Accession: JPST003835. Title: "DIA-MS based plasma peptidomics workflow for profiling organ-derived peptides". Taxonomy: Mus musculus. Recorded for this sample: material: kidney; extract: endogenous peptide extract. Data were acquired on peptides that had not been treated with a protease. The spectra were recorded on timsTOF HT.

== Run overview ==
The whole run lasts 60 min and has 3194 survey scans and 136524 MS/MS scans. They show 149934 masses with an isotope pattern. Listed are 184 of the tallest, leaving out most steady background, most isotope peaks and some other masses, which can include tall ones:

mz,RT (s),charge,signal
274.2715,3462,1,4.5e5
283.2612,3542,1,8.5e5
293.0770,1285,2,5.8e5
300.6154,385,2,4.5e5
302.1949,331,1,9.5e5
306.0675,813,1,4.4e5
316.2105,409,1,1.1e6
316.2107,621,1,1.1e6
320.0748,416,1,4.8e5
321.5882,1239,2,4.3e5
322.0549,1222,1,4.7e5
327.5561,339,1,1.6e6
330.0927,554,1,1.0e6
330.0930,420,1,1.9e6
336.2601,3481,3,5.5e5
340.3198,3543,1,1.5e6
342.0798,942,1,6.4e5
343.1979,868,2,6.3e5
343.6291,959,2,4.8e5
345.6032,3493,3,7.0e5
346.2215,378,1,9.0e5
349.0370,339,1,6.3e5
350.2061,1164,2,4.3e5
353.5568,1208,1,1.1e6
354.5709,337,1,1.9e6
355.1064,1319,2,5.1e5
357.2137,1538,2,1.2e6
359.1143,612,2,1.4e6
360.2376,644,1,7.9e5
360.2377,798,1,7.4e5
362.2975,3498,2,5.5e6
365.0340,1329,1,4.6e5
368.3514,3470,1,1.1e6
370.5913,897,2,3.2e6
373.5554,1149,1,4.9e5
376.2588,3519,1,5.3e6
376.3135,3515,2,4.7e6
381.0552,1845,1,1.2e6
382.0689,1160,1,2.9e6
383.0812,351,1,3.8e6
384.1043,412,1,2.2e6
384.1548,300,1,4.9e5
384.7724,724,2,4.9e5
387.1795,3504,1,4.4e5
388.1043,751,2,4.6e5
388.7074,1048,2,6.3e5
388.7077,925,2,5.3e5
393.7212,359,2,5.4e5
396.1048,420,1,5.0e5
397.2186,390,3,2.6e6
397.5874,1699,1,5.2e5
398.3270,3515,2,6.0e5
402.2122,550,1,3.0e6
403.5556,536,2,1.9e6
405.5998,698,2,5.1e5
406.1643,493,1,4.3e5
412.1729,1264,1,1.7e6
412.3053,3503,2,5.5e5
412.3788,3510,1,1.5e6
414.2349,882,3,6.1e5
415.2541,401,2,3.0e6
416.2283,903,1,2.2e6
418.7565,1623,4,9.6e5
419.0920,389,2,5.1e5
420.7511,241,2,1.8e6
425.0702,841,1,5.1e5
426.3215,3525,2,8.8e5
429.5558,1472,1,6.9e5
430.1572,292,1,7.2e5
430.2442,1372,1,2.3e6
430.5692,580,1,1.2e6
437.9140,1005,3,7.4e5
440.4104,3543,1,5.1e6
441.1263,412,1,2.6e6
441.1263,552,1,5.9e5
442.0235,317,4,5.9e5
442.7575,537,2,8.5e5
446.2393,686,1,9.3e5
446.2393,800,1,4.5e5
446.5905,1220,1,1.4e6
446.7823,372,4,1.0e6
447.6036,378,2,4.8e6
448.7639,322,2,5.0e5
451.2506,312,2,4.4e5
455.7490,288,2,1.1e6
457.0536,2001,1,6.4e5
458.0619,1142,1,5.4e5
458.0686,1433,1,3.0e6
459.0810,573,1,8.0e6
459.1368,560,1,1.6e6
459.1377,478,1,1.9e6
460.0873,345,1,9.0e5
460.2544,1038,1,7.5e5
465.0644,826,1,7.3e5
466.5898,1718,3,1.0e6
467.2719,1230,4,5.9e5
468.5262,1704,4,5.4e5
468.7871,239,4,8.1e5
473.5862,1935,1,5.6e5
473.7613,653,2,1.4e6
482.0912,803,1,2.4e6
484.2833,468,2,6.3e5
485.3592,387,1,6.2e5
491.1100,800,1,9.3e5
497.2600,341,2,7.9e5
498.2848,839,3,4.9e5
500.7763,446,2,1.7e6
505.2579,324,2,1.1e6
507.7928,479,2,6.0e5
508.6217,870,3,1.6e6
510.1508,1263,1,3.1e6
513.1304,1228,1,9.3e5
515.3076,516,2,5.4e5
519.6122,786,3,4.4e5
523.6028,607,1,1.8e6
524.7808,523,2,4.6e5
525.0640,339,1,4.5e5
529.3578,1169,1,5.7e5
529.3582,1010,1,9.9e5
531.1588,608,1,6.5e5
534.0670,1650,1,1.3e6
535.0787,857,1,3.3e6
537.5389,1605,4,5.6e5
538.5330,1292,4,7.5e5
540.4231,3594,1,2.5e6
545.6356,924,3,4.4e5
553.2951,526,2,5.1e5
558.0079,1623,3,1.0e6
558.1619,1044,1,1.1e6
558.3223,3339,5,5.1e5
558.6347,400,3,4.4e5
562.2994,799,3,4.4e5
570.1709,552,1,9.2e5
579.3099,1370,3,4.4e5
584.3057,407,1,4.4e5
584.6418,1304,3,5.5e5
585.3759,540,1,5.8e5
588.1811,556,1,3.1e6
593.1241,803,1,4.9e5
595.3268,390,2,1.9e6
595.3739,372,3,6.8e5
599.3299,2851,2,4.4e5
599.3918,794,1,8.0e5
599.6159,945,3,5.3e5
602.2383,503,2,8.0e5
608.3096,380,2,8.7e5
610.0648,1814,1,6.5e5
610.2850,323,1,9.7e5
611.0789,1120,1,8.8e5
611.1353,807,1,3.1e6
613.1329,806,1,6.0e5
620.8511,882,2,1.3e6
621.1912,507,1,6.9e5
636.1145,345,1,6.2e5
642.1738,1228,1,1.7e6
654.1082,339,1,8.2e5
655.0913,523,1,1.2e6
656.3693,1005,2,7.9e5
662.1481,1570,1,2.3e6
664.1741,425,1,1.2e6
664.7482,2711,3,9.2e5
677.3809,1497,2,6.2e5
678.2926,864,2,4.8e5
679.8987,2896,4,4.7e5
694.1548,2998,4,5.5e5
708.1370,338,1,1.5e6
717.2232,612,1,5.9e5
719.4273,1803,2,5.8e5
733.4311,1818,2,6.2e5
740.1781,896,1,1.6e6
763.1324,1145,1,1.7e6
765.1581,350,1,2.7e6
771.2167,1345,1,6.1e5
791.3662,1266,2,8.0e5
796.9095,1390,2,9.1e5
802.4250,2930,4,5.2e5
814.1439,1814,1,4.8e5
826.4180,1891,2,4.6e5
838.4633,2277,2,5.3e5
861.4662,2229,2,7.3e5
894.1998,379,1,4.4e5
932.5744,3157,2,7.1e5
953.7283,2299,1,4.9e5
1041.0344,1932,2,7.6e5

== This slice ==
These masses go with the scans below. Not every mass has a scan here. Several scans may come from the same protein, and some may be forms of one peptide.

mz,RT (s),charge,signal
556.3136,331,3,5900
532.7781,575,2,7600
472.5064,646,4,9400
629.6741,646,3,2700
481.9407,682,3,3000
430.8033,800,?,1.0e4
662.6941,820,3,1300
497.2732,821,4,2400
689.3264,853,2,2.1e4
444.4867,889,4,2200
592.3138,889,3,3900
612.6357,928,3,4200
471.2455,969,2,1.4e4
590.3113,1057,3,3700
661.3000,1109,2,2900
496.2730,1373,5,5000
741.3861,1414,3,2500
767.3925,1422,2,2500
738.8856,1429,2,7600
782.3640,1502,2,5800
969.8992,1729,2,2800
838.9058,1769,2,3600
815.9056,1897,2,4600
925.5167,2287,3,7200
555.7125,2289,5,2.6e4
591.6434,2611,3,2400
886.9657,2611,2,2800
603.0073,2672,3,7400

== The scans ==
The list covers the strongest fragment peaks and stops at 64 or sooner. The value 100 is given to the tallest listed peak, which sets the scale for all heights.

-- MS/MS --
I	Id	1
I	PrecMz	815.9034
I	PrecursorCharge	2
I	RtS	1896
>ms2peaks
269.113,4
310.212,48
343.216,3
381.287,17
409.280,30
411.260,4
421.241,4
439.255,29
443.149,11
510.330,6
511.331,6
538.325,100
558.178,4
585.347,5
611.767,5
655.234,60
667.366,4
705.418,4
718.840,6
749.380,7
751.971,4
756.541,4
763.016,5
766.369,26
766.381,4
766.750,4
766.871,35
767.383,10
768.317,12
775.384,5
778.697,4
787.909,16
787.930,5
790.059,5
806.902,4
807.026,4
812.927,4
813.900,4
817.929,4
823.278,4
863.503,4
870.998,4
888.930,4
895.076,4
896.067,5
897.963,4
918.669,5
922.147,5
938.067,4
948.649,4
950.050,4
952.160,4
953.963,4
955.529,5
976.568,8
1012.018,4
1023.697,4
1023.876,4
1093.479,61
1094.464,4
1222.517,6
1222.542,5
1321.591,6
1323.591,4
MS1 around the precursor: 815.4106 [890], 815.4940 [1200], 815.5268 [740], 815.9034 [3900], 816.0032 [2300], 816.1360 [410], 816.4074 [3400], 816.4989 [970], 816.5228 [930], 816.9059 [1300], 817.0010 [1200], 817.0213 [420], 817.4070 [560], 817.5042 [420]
Ion assignments: 538.325 = b5 | 1093.479 = y10 | 655.234 = y6 | 310.212 = b3 | 766.871 = y14^2 M+1 | 409.280 = b4 | 439.255 = PIVE internal | 766.369 = y14^2 | 381.287 = a4 | 768.317 = y7 | 443.149 = y4 | 976.568 = b9 | 749.380 = b14^2 | 1321.591 = y12 | 510.330 = a5 | 1222.517 = y11 | 611.767 = y11^2 | 558.178 = y5 | 806.902 = p-H2O^2
Ranked matches: {"VPIVEPEVLPDGDHD": "secure, 99%"}
Protein: Fructose-bisphosphate aldolase B (Aldob, Q91Y97)

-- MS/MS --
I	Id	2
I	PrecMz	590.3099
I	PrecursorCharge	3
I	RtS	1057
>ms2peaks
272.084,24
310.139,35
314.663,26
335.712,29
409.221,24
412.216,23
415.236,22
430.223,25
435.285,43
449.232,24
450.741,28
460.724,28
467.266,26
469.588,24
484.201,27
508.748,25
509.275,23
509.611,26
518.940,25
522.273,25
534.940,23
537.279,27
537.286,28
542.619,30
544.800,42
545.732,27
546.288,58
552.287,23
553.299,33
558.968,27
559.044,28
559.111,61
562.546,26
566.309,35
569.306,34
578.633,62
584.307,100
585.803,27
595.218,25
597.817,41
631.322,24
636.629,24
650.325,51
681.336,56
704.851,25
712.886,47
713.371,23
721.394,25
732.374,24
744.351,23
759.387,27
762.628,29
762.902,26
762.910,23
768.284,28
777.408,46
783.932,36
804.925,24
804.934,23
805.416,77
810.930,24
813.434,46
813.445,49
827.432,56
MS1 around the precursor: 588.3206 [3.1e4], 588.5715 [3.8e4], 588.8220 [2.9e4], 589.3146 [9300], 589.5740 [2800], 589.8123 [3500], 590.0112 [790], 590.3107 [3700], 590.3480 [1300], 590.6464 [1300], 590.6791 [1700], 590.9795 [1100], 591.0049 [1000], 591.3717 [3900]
Ion assignments: 584.307 = p-H2O^3 | 681.336 = b5 | 827.432 = b13^2 | 712.886 = b11^2 | 544.800 = y9^2 | 597.817 = b9^2 | 566.309 = b4 | 713.371 = y6-H2O
Ranked matches: {"RYVFDTQKRMVQTP": "probable, 90%"}
Protein: Selenocysteine-specific elongation factor (Eefsec, Q9JHW4)

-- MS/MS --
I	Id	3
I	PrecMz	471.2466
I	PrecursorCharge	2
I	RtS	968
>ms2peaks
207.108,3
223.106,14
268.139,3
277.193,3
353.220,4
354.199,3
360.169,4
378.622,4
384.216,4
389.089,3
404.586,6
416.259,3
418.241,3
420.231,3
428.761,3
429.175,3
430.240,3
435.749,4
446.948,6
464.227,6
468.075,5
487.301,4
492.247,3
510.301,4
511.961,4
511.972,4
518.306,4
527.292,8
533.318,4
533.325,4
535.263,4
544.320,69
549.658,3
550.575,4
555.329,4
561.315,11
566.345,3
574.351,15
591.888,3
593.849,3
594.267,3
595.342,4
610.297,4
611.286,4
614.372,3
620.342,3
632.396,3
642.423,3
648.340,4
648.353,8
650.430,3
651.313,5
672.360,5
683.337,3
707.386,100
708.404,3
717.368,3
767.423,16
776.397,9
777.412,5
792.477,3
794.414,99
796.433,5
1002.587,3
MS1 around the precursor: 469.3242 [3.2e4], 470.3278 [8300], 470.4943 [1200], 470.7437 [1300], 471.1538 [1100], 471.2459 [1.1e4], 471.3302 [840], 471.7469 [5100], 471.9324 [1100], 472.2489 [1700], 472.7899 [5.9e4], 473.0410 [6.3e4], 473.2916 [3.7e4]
Ion assignments: 707.386 = y6 | 794.414 = y7 | 544.320 = y5 | 776.397 = y7-H2O | 527.292 = y5-NH3 | 464.227 = SYGR internal | 777.412 = b7-H2O | 611.286 = b5 | 487.301 = y4 | 354.199 = y6^2 | 594.267 = b5-NH3
Ranked matches: {"FSYGRALQ": "secure, 99%"}
Protein: Fructose-bisphosphate aldolase B (Aldob, Q91Y97) (or a close relative)

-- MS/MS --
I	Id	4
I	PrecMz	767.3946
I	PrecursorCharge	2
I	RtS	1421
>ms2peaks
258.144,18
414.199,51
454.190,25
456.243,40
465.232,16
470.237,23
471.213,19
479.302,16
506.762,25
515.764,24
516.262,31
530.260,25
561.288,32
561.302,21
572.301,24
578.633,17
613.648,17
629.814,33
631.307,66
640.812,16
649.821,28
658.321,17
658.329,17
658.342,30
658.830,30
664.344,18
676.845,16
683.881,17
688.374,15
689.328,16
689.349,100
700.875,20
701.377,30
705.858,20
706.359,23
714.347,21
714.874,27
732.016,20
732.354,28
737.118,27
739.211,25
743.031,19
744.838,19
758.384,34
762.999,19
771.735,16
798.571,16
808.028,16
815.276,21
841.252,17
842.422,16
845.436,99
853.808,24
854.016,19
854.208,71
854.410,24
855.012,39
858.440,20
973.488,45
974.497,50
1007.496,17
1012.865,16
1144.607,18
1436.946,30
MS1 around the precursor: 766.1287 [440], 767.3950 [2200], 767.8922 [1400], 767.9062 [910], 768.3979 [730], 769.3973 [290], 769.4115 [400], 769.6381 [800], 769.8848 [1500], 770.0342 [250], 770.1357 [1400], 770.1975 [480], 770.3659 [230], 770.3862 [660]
Ion assignments: 689.349 = y7 | 845.436 = b8 | 631.307 = b6 | 414.199 = QGLD internal | 974.497 = b9 M+1 | 973.488 = b9 | 758.384 = p-H2O^2 | 629.814 = b12^2 | 561.288 = y6 | 516.262 = b10^2 M+1 | 649.821 = b13-NH3^2 | 732.354 = b7 | 714.874 = b14^2 | 530.260 = b5 | 506.762 = b10-H2O^2 | 515.764 = b10^2 | 572.301 = b11^2 | 706.359 = b14-NH3^2 | 714.347 = b7-H2O | 705.858 = b14-H2O^2 | 258.144 = y3-H2O | 658.329 = b13^2
Ranked matches: {"GTNKETTIQGLDGLS": "secure, 99%"}
Protein: Fructose-bisphosphate aldolase B (Aldob, Q91Y97)

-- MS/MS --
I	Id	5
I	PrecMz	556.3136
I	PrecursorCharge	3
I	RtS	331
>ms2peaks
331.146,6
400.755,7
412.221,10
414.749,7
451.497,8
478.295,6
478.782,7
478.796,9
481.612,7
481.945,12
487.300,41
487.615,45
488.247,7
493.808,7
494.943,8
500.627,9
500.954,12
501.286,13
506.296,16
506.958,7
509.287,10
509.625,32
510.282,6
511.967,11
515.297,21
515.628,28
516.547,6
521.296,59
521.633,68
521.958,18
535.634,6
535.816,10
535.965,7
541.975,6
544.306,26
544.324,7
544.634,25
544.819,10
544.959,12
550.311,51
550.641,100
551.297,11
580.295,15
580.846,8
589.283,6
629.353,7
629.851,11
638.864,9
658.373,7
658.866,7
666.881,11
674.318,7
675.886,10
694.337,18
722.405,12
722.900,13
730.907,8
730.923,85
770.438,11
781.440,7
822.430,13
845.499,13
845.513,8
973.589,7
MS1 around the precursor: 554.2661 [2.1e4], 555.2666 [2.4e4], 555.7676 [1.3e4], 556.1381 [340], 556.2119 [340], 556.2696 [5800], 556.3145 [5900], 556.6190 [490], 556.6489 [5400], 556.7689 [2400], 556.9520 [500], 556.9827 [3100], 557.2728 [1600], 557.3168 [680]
Ion assignments: 550.641 = p-NH3^3 | 730.923 = b13^2 | 550.311 = p-H2O^3 | 487.300 = b8^2 | 694.337 = y7 | 580.295 = y6 | 845.499 = b7 | 822.430 = y8 | 722.900 = b13-NH3^2 M+1 | 722.405 = b13-NH3^2 | 629.851 = b11-NH3^2 | 666.881 = b12^2 | 535.816 = b9-NH3^2 | 781.440 = b14^2 | 478.782 = b8-NH3^2 | 629.353 = b5-H2O | 973.589 = b8 | 544.324 = b9^2 | 478.295 = b8-H2O^2
Ranked matches: {"QSFRKVVKNTSGKTS": "probable, 90%"}
Protein: Rho-associated protein kinase 1 (Rock1, P70335)

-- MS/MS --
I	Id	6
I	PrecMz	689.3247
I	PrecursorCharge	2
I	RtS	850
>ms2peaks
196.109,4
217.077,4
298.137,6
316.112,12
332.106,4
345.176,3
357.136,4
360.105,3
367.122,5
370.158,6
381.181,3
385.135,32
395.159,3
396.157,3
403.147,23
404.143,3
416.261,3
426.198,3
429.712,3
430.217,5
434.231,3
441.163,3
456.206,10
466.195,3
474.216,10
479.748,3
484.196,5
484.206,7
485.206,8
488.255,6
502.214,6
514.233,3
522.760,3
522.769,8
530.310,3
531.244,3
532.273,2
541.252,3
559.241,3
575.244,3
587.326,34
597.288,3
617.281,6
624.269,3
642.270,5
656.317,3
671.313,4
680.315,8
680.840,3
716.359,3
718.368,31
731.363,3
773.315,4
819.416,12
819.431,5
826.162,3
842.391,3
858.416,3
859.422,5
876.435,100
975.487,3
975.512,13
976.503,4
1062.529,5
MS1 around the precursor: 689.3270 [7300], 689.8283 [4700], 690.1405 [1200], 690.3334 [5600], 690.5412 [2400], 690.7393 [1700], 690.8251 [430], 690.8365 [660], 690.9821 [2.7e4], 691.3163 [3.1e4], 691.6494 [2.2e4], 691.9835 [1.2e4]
Ion assignments: 876.435 = y8 | 587.326 = y5 | 385.135 = b4-H2O | 718.368 = y6 | 403.147 = b4 | 975.512 = y9 | 819.416 = y7 | 316.112 = b3 | 474.216 = a5 | 680.315 = p-H2O^2 | 522.769 = y10-H2O^2 | 484.206 = b5-H2O | 502.214 = b5 | 488.255 = y9^2 | 1062.529 = y10 | 642.270 = b7-H2O | 773.315 = b8-H2O | 429.712 = y8-H2O^2 | 531.244 = a6 | 345.176 = SVGT internal | 416.261 = y3 | 858.416 = y8-H2O | 559.241 = b6 | 530.310 = y4 | 479.748 = y9-NH3^2
Ranked matches: {"ADESVGTMGNRLQ": "secure, 99%"}
Protein: Fructose-bisphosphate aldolase B (Aldob, Q91Y97)

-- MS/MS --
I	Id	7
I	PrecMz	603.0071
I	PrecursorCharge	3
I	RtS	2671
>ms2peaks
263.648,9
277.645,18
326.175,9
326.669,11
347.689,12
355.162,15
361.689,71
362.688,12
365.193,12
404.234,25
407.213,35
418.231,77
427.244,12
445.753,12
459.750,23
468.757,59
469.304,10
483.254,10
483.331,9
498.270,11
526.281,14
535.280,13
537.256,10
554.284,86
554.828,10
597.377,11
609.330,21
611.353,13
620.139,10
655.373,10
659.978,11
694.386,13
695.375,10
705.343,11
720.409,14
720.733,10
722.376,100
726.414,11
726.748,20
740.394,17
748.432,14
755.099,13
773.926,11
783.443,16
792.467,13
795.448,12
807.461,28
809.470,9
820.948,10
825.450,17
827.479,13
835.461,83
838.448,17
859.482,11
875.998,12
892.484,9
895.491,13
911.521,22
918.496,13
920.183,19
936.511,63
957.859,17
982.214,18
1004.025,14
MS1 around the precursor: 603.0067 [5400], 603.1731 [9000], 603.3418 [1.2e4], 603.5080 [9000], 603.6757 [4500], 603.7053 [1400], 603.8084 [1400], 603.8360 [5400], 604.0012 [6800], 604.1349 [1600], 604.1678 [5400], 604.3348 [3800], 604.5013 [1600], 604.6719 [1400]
Ion assignments: 722.376 = b6 | 554.284 = b4 | 835.461 = b7 | 418.231 = b7^2 | 361.689 = b6^2 | 936.511 = b8 | 468.757 = b8^2 | 407.213 = b3 | 807.461 = a7 | 459.750 = b8-H2O^2 | 277.645 = b4^2 | 740.394 = PEQKKE internal | 838.448 = b14^2 | 355.162 = PEQ internal | 611.353 = PEQKK internal | 918.496 = b8-H2O | 427.244 = y7-H2O^2 | 773.926 = b13^2 | 705.343 = b6-NH3 | 537.256 = b4-NH3 | 483.254 = PEQK internal | 326.175 = b5^2
Ranked matches: {"(+42.01)-AHRFPALTPEQKKEL": "probable, 90%"}
Protein: Fructose-bisphosphate aldolase B (Aldob, Q91Y97)

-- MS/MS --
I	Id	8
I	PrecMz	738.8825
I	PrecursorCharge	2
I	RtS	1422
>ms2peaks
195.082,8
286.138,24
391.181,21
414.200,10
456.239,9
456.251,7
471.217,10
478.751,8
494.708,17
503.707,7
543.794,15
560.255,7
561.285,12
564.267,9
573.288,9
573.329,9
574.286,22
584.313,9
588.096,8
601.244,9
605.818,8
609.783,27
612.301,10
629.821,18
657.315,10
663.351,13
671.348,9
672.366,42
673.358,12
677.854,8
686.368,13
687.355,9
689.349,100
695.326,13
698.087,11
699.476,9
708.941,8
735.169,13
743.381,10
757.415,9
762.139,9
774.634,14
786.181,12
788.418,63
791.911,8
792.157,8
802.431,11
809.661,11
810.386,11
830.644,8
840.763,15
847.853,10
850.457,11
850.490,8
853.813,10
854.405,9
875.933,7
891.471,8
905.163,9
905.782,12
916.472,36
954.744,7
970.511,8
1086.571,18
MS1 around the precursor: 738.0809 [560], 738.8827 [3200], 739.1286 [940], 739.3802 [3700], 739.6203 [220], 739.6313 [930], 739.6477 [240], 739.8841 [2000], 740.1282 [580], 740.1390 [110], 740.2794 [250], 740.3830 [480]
Against scan 4, this peptide measures about 57.02 Da lighter. Shared peaks include scan 4's y6 and y7. Shifted by that mass, divided by the ion's charge: scan 4's b6 to 574.286 (b5 here), b8 to 788.418 (b7 here), b9 to 916.472 (b8 here), b11^2 to 543.794 (b10^2 here), b13^2 to 629.821 (b12^2 here).
Ion assignments: 689.349 = y7 | 788.418 = b7 | 916.472 = b8 | 286.138 = GLD internal | 574.286 = b5 | 391.181 = y4 | 629.821 = b12^2 | 1086.571 = b10 | 543.794 = b10^2 | 686.368 = b13^2 | 561.285 = y6 | 802.431 = y8 | 657.315 = b6-H2O | 414.200 = QGLD internal | 671.348 = y7-H2O | 677.854 = b13-NH3^2
Ranked matches: {"TNKETTIQGLDGLS": "secure, 99%"}
Protein: Fructose-bisphosphate aldolase B (Aldob, Q91Y97)

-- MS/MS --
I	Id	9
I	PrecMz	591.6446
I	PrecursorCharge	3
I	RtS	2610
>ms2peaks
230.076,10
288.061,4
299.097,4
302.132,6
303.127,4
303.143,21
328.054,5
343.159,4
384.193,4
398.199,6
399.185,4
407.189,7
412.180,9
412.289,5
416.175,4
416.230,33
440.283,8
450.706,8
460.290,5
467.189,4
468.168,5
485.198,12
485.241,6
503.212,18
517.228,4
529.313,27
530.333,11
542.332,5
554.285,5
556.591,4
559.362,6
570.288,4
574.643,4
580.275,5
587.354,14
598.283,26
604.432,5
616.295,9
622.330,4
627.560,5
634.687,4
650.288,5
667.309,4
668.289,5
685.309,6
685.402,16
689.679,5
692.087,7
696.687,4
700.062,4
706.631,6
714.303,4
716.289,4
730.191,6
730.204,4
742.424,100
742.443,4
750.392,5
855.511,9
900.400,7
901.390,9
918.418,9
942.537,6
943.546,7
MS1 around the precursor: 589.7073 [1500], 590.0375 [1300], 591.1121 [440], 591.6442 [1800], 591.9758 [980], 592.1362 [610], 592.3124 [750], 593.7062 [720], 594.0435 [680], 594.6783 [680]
Ion assignments: 742.424 = y7 | 416.230 = y3 | 529.313 = y4 | 598.283 = b6-H2O | 303.143 = y2 | 503.212 = b5 | 685.402 = y6 | 485.198 = b5-H2O | 230.076 = DN internal | 855.511 = y8 | 918.418 = b9 | 901.390 = b9-NH3 | 616.295 = b6 | 943.546 = y9 M+1 | 900.400 = b9-H2O | 942.537 = y9 | 685.309 = b7-H2O | 302.132 = b3 | 416.175 = b4
Ranked matches: {"SVDNSISQSIGGVILFH": "secure, 99%"}
Protein: Fructose-bisphosphate aldolase B (Aldob, Q91Y97)

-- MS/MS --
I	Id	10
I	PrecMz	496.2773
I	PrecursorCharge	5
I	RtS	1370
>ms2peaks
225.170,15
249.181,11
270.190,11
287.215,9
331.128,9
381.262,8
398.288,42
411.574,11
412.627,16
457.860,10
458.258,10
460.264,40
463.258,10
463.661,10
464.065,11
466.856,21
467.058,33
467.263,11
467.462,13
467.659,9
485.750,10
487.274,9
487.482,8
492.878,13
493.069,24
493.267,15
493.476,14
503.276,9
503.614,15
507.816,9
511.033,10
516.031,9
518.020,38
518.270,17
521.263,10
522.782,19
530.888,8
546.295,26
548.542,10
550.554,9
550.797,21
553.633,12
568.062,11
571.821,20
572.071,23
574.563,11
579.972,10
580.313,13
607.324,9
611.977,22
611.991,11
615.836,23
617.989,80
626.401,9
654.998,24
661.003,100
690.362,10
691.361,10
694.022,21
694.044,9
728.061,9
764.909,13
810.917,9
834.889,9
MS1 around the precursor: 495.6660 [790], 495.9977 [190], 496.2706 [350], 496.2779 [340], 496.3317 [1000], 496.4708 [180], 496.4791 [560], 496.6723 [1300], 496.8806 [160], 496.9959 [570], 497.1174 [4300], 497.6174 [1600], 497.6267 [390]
Ion assignments: 661.003 = y15^3 | 617.989 = y14^3 | 398.288 = b3 | 460.264 = y10^3 | 546.295 = y12^3 | 694.022 = y16^3 | 503.614 = y11^3 M+1 | 492.878 = p-NH3^5 | 270.190 = b2 | 249.181 = b4^2 | 579.972 = y13^3 | 626.401 = b5 | 607.324 = b10^2 | 503.276 = y11^3 | 381.262 = b3-NH3
Ranked matches: {"RIKVENTEENRRQFRELLF": "probable, 90%"}
Protein: Fructose-bisphosphate aldolase B (Aldob, Q91Y97)

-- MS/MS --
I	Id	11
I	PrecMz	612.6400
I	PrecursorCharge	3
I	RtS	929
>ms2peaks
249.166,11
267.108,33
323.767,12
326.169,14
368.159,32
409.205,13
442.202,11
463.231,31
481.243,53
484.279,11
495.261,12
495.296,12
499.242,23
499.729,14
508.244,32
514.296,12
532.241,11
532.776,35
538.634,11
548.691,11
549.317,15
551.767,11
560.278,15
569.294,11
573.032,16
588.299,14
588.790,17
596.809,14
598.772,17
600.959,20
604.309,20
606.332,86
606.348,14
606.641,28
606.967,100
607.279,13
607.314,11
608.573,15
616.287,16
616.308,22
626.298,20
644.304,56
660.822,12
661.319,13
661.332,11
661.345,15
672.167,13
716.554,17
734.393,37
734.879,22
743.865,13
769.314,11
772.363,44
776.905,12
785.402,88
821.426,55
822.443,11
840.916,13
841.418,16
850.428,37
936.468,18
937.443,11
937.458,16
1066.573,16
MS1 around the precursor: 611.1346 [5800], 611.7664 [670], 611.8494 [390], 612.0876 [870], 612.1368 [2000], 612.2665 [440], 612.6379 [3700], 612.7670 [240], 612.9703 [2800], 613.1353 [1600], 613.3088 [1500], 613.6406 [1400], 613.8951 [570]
Ion assignments: 606.967 = p-NH3^3 | 785.402 = y13^2 | 606.332 = y5 | 644.304 = b5 | 821.426 = y7 | 481.243 = b4 | 772.363 = b6 | 734.393 = y6 | 532.776 = y9^2 | 267.108 = b2 | 508.244 = b8^2 | 368.159 = b3 | 463.231 = b4-H2O | 606.641 = p-H2O^3 | 499.242 = b8-H2O^2 | 616.308 = a5 | 734.879 = y12^2 | 626.298 = b5-H2O | 936.468 = y8 | 841.418 = y14-NH3^2 | 549.317 = y4 | 588.299 = y10-NH3^2 | 499.729 = b8-NH3^2 | 596.809 = y10^2 | 840.916 = y14-H2O^2 | 607.279 = b10-NH3^2 | 776.905 = y13-NH3^2 | 551.767 = b9^2
Ranked matches: {"HETLYQKDSQGNLFR": "secure, 99%"}
Protein: Fructose-bisphosphate aldolase B (Aldob, Q91Y97)

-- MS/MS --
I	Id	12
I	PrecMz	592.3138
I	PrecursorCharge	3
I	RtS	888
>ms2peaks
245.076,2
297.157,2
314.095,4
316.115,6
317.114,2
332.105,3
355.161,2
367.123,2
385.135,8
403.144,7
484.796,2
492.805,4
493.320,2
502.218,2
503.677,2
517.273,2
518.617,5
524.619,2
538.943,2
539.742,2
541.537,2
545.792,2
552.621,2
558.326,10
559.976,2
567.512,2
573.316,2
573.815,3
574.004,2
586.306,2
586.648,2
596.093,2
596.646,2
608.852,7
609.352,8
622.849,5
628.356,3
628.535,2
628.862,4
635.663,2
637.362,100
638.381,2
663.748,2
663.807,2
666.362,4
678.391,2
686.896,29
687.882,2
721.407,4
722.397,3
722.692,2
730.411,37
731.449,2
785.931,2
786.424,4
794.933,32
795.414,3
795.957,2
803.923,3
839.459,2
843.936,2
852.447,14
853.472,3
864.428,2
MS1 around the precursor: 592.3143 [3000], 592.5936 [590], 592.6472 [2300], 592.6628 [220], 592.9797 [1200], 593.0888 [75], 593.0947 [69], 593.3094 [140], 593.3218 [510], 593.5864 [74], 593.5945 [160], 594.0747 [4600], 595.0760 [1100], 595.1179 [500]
Against scan 6, the neutral mass is about 397.28 Da heavier. Recurring here: that scan's b3, b4 and b5. Moved by the same mass, divided by the ion's charge: that scan's y9^2 to 686.896 (y12^2 here).
Ion assignments: 637.362 = y11^2 | 730.411 = y13^2 | 794.933 = y14^2 | 686.896 = y12^2 | 852.447 = y15^2 | 558.326 = y9^2 | 609.352 = y10^2 M+1 | 385.135 = b4-H2O | 608.852 = y10^2 | 403.144 = b4 | 316.115 = b3 | 721.407 = y13-H2O^2 | 628.862 = y11-H2O^2 M+1 | 786.424 = y14-NH3^2 | 492.805 = y8^2 | 628.356 = y11-H2O^2 | 245.076 = DE internal | 502.218 = b5 | 586.306 = p-H2O^3 | 843.936 = y15-NH3^2 | 785.931 = y14-H2O^2
Ranked matches: {"ADESVGTMGNRLQRIK": "secure, 99%"}
Protein: Fructose-bisphosphate aldolase B (Aldob, Q91Y97)

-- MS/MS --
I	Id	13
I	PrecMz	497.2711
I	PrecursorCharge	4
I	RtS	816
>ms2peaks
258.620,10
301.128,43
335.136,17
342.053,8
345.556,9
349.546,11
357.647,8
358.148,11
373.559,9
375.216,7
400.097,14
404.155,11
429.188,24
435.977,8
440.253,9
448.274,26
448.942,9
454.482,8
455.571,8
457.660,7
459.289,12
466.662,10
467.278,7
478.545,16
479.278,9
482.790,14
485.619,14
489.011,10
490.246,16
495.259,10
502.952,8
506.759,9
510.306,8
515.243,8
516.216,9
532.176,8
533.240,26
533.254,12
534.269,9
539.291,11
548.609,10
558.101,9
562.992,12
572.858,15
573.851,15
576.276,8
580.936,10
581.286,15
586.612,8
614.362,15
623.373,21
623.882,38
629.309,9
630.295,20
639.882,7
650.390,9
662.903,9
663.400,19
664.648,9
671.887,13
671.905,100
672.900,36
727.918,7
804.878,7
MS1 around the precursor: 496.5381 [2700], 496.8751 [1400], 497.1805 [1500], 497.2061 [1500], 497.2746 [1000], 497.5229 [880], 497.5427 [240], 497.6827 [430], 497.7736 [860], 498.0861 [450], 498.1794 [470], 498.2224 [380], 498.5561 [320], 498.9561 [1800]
Ion assignments: 671.905 = y11^2 | 301.128 = b2 | 448.274 = y11^3 | 429.188 = b4 | 623.373 = y10^2 | 663.400 = y11-NH3^2 | 572.858 = y9^2 | 614.362 = y5-NH3 | 358.148 = b3 | 516.216 = b5 | 662.903 = y11-H2O^2
Ranked matches: {"YHGASQPTQTKRRLMLV": "probable, 90%"}
Protein: Calcium uptake protein 1, mitochondrial (Micu1, Q8VCX5)

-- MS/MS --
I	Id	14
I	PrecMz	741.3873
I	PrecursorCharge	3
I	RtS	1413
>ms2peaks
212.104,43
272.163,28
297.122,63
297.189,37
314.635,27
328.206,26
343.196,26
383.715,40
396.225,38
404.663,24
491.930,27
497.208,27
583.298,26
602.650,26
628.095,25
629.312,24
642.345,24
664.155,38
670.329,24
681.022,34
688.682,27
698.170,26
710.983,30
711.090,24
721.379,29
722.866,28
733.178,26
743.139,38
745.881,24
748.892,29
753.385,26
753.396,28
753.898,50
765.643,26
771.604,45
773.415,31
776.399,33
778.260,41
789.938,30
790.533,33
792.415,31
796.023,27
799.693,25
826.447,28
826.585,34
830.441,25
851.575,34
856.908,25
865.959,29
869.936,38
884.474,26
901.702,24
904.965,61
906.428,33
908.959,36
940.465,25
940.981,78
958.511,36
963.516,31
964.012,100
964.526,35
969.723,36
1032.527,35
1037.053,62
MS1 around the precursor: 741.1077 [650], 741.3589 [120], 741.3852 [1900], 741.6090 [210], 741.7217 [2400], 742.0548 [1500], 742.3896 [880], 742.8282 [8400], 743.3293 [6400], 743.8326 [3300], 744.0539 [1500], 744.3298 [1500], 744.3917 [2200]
Ion assignments: 297.122 = y2 | 1037.053 = b21^2 | 904.965 = y17^2 | 212.104 = b3-H2O | 396.225 = b5-H2O | 1032.527 = y20^2 | 776.399 = y15^2 | 963.516 = b20^2 | 497.208 = y4 | 343.196 = b4 | 940.465 = y18^2
Ranked matches: {"ASALAAWGGKAANKKATQEAFM": "probable, 90%"}
Protein: Fructose-bisphosphate aldolase B (Aldob, Q91Y97)

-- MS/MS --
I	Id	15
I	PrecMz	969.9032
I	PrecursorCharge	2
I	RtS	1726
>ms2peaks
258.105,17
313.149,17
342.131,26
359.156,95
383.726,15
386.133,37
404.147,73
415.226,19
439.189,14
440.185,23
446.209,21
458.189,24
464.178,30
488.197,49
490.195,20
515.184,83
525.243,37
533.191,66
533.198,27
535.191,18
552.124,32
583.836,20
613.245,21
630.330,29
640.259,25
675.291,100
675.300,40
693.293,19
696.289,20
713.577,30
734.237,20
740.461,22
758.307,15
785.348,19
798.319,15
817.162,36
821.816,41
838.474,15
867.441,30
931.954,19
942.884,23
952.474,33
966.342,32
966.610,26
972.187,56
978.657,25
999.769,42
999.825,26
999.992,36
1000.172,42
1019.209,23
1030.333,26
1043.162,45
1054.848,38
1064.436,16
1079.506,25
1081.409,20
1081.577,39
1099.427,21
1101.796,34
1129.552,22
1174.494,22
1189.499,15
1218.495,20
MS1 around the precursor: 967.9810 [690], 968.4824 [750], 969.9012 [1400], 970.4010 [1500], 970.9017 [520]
Ion assignments: 675.291 = y6 | 515.184 = b4-H2O | 404.147 = b3 | 533.191 = b4 | 386.133 = b3-H2O | 1099.427 = b9-H2O | 758.307 = b6
Ranked matches: {"(+42.01)-METEQPEETFPNTETN": "probable, 90%"}
Protein: Heterogeneous nuclear ribonucleoprotein K (Hnrnpk, P61979)

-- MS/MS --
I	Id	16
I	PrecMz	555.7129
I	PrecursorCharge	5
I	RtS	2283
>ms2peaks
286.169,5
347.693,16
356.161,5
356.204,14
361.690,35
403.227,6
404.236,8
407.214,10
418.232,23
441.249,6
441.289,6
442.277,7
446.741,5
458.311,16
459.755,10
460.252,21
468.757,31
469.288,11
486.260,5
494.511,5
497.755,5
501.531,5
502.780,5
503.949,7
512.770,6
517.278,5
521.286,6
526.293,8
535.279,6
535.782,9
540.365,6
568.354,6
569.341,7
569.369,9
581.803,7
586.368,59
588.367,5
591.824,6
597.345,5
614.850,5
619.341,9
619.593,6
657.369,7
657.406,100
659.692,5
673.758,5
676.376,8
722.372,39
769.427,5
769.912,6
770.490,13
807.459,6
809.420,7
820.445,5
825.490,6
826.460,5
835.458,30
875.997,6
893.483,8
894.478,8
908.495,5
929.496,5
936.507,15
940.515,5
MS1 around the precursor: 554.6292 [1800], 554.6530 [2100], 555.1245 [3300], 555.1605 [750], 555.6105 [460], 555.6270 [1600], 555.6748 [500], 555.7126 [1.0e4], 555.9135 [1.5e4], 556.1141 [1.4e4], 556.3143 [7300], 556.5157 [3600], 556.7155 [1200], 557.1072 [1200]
Relative to scan 7, the neutral mass is about 967.53 Da heavier. Shared peaks include scan 7's b3, b6, b6^2, b7, b7^2, b8 and b8^2.
Ion assignments: 657.406 = y6 | 586.368 = y5 | 722.372 = b6 | 361.690 = b6^2 | 468.757 = b8^2 | 835.458 = b7 | 418.232 = b7^2 | 458.311 = y4 | 936.507 = b8 | 356.204 = AQR internal | 770.490 = y7 | 469.288 = IAQR internal | 459.755 = b8-H2O^2 | 407.214 = b3 | 581.803 = b10^2 | 569.341 = y5-NH3 | 807.459 = a7 | 517.278 = b9^2 | 614.850 = y11^2 | 929.496 = b16-H2O^2
Ranked matches: {"(+42.01)-AHRFPALTPEQKKELSEIAQRIVA": "probable, 90%"}
Protein: Fructose-bisphosphate aldolase B (Aldob, Q91Y97)

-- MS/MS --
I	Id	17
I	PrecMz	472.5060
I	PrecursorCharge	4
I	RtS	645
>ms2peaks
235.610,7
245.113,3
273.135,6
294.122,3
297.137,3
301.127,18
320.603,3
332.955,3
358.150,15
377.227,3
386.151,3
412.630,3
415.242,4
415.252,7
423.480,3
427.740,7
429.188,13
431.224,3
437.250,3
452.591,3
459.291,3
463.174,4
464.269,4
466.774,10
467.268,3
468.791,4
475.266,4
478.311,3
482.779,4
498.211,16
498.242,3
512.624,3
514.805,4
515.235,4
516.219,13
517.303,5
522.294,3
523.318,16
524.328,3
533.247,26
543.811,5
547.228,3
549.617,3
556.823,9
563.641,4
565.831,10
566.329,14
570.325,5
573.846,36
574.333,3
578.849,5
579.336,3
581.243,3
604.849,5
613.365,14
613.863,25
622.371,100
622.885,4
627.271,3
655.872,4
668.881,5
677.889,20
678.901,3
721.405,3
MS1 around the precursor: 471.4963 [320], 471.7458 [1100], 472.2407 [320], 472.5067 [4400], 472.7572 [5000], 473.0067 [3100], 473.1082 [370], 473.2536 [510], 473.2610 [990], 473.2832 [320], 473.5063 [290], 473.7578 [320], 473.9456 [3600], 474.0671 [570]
Compared with scan 13, this peptide measures about 99.06 Da lighter. Shared peaks include scan 13's b2, b3, b4 and b5. Shifted by that mass, divided by the ion's charge: scan 13's y9^2 to 523.318 (y8^2 here), y10^2 to 573.846 (y9^2 here), y11^2 to 622.371 (y10^2 here), y11^3 to 415.252 (y10^3 here).
Ion assignments: 622.371 = y10^2 | 573.846 = y9^2 | 613.863 = y10-NH3^2 | 677.889 = y11-NH3^2 | 301.127 = b2 | 498.211 = b5-H2O | 523.318 = y8^2 | 358.150 = b3 | 613.365 = y10-H2O^2 | 516.219 = b5 | 429.188 = b4 | 415.252 = y10^3 | 273.135 = a2 | 514.805 = y8-NH3^2 | 721.405 = y12-NH3^2 | 459.291 = y7^2
Ranked matches: {"YHGASQPTQTKRRLML": "secure, 99%"}
Protein: Calcium uptake protein 1, mitochondrial (Micu1, Q8VCX5)

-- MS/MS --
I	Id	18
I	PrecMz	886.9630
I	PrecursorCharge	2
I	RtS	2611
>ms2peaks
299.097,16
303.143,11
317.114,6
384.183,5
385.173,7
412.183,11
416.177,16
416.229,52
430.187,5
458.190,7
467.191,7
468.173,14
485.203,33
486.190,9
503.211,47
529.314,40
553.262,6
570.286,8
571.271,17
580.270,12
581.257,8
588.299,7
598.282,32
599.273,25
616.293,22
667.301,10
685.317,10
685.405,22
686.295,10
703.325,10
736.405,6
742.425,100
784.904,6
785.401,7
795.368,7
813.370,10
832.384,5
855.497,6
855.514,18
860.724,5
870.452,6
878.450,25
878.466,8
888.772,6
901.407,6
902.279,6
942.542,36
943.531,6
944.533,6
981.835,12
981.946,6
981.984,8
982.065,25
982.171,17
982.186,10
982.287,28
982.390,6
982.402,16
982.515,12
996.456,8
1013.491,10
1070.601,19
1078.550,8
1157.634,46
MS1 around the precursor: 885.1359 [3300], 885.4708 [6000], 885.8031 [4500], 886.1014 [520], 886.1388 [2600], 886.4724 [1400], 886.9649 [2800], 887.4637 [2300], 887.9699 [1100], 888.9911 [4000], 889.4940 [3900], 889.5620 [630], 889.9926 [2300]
Same neutral mass as scan 9, in a different charge state and at about the same time. The peaks in common include that scan's b6, y2, y3, y4, y6, y7, y8 and y9.
Ion assignments: 742.425 = y7 | 416.229 = y3 | 503.211 = b5 | 1157.634 = y11 | 529.314 = y4 | 942.542 = y9 | 485.203 = b5-H2O | 598.282 = b6-H2O | 599.273 = b6-NH3 | 878.450 = p-NH3^2 | 616.293 = b6 | 685.405 = y6 | 1070.601 = y10 | 855.514 = y8 | 416.177 = b4 | 303.143 = y2 | 703.325 = b7 | 813.370 = b8-H2O | 685.317 = b7-H2O | 1013.491 = b10-H2O | 686.295 = b7-NH3 | 588.299 = a6 | 785.401 = y15-NH3^2 | 784.904 = y15-H2O^2 | 736.405 = y14^2
Ranked matches: {"SVDNSISQSIGGVILFH": "secure, 99%"}
Protein: Fructose-bisphosphate aldolase B (Aldob, Q91Y97)

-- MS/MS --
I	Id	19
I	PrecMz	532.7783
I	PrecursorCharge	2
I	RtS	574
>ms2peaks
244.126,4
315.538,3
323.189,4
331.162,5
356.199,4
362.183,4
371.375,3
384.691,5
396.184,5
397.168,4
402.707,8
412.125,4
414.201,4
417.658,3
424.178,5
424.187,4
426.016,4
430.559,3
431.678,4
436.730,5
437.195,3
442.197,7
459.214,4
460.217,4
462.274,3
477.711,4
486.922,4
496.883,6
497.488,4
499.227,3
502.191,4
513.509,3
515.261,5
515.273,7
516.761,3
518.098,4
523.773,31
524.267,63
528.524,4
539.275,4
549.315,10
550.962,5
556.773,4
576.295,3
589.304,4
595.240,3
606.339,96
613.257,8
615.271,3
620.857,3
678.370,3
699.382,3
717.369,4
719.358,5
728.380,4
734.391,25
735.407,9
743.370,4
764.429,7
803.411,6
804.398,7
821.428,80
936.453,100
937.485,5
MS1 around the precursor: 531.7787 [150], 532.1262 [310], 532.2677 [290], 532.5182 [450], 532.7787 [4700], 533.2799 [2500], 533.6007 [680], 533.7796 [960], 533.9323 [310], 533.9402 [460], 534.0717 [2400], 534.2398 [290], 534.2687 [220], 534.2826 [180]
Against scan 11, this peptide measures about 771.36 Da lighter. The peaks in common include scan 11's y4, y5, y6, y7 and y8.
Ion assignments: 936.453 = y8 | 606.339 = y5 | 821.428 = y7 | 524.267 = p-NH3^2 | 523.773 = p-H2O^2 | 734.391 = y6 | 549.315 = y4 | 613.257 = b6-NH3 | 402.707 = y7-NH3^2 | 442.197 = b4-NH3 | 804.398 = y7-NH3 | 803.411 = y7-H2O | 331.162 = b3 | 717.369 = y6-NH3 | 743.370 = b7 | 589.304 = y5-NH3 | 460.217 = y8-NH3^2 | 244.126 = b2 | 459.214 = b4
Ranked matches: {"KDSQGNLFR": "secure, 99%"}
Protein: Fructose-bisphosphate aldolase B (Aldob, Q91Y97)

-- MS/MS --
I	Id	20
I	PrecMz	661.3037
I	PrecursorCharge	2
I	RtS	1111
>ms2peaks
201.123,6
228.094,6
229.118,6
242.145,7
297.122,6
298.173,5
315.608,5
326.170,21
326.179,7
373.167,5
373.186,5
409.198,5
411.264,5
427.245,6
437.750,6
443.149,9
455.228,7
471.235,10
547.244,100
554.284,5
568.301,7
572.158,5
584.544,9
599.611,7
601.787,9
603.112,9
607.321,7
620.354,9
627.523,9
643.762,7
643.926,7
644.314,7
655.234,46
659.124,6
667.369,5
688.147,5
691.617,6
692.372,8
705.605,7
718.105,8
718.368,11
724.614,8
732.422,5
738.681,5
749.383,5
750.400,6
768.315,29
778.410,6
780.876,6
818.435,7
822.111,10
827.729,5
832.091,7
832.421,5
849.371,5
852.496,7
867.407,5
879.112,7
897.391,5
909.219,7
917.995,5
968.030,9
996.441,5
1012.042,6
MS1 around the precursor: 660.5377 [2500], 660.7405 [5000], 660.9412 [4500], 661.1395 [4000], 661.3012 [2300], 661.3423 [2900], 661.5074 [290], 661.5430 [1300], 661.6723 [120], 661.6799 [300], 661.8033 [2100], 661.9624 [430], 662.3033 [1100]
Against scan 1, this peptide measures about 309.20 Da lighter. Recurring here: that scan's y4, y6 and y7. Moved by the same mass: scan 1's b5 to 229.118 (b2 here), b9 to 667.369 (b6 here).
Ion assignments: 547.244 = y10^2 | 655.234 = y6 | 768.315 = y7 | 326.170 = b3 | 443.149 = y4 | 229.118 = b2 | 201.123 = a2 | 554.284 = b5 | 996.441 = y9 | 298.173 = a3 | 667.369 = b6 | 849.371 = y8-H2O
Ranked matches: {"VEPEVLPDGDHD": "probable, 90%"}
Protein: Fructose-bisphosphate aldolase B (Aldob, Q91Y97)

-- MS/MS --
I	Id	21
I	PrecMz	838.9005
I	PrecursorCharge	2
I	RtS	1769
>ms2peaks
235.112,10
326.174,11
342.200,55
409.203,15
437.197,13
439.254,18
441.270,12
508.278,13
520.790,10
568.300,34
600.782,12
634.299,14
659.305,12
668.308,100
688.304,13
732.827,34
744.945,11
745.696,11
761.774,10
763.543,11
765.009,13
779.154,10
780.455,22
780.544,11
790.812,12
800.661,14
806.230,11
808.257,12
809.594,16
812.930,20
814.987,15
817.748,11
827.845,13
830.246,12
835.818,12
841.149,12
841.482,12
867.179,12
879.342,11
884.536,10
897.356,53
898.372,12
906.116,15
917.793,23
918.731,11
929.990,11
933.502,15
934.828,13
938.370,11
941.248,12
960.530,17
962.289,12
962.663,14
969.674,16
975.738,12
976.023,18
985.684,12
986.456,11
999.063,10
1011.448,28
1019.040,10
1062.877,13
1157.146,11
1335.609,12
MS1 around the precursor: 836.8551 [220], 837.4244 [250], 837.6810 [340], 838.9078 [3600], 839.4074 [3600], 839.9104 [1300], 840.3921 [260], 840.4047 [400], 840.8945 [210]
Ion assignments: 668.308 = y12^2 | 342.200 = b3 | 897.356 = y8 | 568.300 = b5 | 732.827 = y13^2 | 780.455 = b7 | 439.254 = b4 | 659.305 = y12-H2O^2 | 1335.609 = y12 | 326.174 = VEP internal | 879.342 = y8-H2O
Ranked matches: {"IVEPEVLPDGDHDLE": "probable, 90%"}
Protein: Fructose-bisphosphate aldolase B (Aldob, Q91Y97)

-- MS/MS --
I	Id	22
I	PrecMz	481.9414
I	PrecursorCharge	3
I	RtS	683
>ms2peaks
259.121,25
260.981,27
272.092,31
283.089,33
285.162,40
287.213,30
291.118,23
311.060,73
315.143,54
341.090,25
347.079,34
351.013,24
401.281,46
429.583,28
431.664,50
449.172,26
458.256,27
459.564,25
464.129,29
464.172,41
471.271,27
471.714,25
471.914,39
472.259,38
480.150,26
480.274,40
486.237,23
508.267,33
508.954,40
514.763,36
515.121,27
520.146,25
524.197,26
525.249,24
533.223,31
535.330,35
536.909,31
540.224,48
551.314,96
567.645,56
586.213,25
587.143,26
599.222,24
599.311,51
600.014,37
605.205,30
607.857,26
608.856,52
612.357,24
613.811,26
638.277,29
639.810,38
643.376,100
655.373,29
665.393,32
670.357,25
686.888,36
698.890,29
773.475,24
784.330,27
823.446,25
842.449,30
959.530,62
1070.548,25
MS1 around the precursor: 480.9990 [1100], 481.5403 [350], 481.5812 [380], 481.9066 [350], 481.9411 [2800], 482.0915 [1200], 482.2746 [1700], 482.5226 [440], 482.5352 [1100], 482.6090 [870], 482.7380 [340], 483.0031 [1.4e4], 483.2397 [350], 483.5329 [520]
Ion assignments: 643.376 = y13^2 | 551.314 = y11^2 | 959.530 = y9 | 480.274 = y9^2 | 686.888 = y14^2 | 607.857 = y12^2 | 773.475 = y8
Ranked matches: {"ASALAAWGGKAANKK": "probable, 90%"}
Protein: Fructose-bisphosphate aldolase B (Aldob, Q91Y97)

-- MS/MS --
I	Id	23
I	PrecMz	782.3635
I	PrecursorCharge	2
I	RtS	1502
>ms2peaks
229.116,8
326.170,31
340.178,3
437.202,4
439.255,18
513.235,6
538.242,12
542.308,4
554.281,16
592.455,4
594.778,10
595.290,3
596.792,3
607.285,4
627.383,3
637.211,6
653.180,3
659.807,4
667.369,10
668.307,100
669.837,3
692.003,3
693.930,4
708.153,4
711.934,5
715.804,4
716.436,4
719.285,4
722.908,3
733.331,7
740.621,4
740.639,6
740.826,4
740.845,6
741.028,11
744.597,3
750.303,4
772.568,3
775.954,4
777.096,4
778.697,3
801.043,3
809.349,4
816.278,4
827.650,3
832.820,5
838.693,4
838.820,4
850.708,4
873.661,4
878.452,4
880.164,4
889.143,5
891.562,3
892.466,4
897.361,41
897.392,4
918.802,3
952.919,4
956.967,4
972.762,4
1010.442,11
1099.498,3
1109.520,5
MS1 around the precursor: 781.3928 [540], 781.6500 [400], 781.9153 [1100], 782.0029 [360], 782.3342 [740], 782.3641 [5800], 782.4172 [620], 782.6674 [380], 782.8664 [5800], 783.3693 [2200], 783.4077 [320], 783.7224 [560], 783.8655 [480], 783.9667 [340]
Relative to scan 21, this peptide measures about 113.07 Da lighter. Shared peaks include that scan's y8 and y12^2. Moved by the same mass: that scan's b7 to 667.369 (b6 here).
Ion assignments: 668.307 = y12^2 | 897.361 = y8 | 326.170 = b3 | 439.255 = PEVL internal | 554.281 = b5 | 1010.442 = y9 | 594.778 = b11^2 | 667.369 = b6 | 229.116 = b2 | 513.235 = y4 | 1109.520 = y10 | 437.202 = b4-H2O
Ranked matches: {"VEPEVLPDGDHDLE": "secure, 99%"}
Protein: Fructose-bisphosphate aldolase B (Aldob, Q91Y97)

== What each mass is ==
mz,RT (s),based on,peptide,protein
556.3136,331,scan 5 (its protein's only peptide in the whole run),QSFRKVVKNTSGKTS,Rock1 (rests on one peptide)
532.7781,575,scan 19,KDSQGNLFR,Aldob
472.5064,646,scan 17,YHGASQPTQTKRRLML,Micu1
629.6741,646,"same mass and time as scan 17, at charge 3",YHGASQPTQTKRRLML,Micu1
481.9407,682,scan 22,ASALAAWGGKAANKK,Aldob
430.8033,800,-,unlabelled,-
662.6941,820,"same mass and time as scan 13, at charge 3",YHGASQPTQTKRRLMLV,Micu1
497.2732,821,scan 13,YHGASQPTQTKRRLMLV,Micu1
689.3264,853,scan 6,ADESVGTMGNRLQ,Aldob
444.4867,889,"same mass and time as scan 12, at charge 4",ADESVGTMGNRLQRIK,Aldob
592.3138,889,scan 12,ADESVGTMGNRLQRIK,Aldob
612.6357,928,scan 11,HETLYQKDSQGNLFR,Aldob
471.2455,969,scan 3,FSYGRALQ,Aldob (or a close relative)
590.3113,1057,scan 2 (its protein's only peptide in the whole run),RYVFDTQKRMVQTP,Eefsec (rests on one peptide)
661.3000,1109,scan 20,VEPEVLPDGDHD,Aldob
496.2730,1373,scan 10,RIKVENTEENRRQFRELLF,Aldob
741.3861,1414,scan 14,ASALAAWGGKAANKKATQEAFM,Aldob
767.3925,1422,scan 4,GTNKETTIQGLDGLS,Aldob
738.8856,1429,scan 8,TNKETTIQGLDGLS,Aldob
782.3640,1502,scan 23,VEPEVLPDGDHDLE,Aldob
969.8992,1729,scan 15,(+42.01)-METEQPEETFPNTETN,Hnrnpk
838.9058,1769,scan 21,IVEPEVLPDGDHDLE,Aldob
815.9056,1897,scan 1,VPIVEPEVLPDGDHD,Aldob
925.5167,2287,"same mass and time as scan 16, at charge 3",(+42.01)-AHRFPALTPEQKKELSEIAQRIVA,Aldob
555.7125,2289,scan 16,(+42.01)-AHRFPALTPEQKKELSEIAQRIVA,Aldob
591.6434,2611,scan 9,SVDNSISQSIGGVILFH,Aldob
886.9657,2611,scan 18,SVDNSISQSIGGVILFH,Aldob
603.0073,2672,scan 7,(+42.01)-AHRFPALTPEQKKEL,Aldob

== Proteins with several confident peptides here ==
- Scans 1, 3, 4, 6, 7, 8, 9, 10, 11, 12, 14, 16, 18, 19, 20, 21, 22 and 23: 17 peptides of Fructose-bisphosphate aldolase B (Aldob, Q91Y97). These scans cover residues 2-25, 33-95, 118-132, 184-200 and 300-329 of its 364 residues. 1 of the peptides could also come from a close relative.
- Scans 13 and 17: 2 peptides of Calcium uptake protein 1, mitochondrial (Micu1, Q8VCX5). These scans cover residues 20-36 of its 477 residues.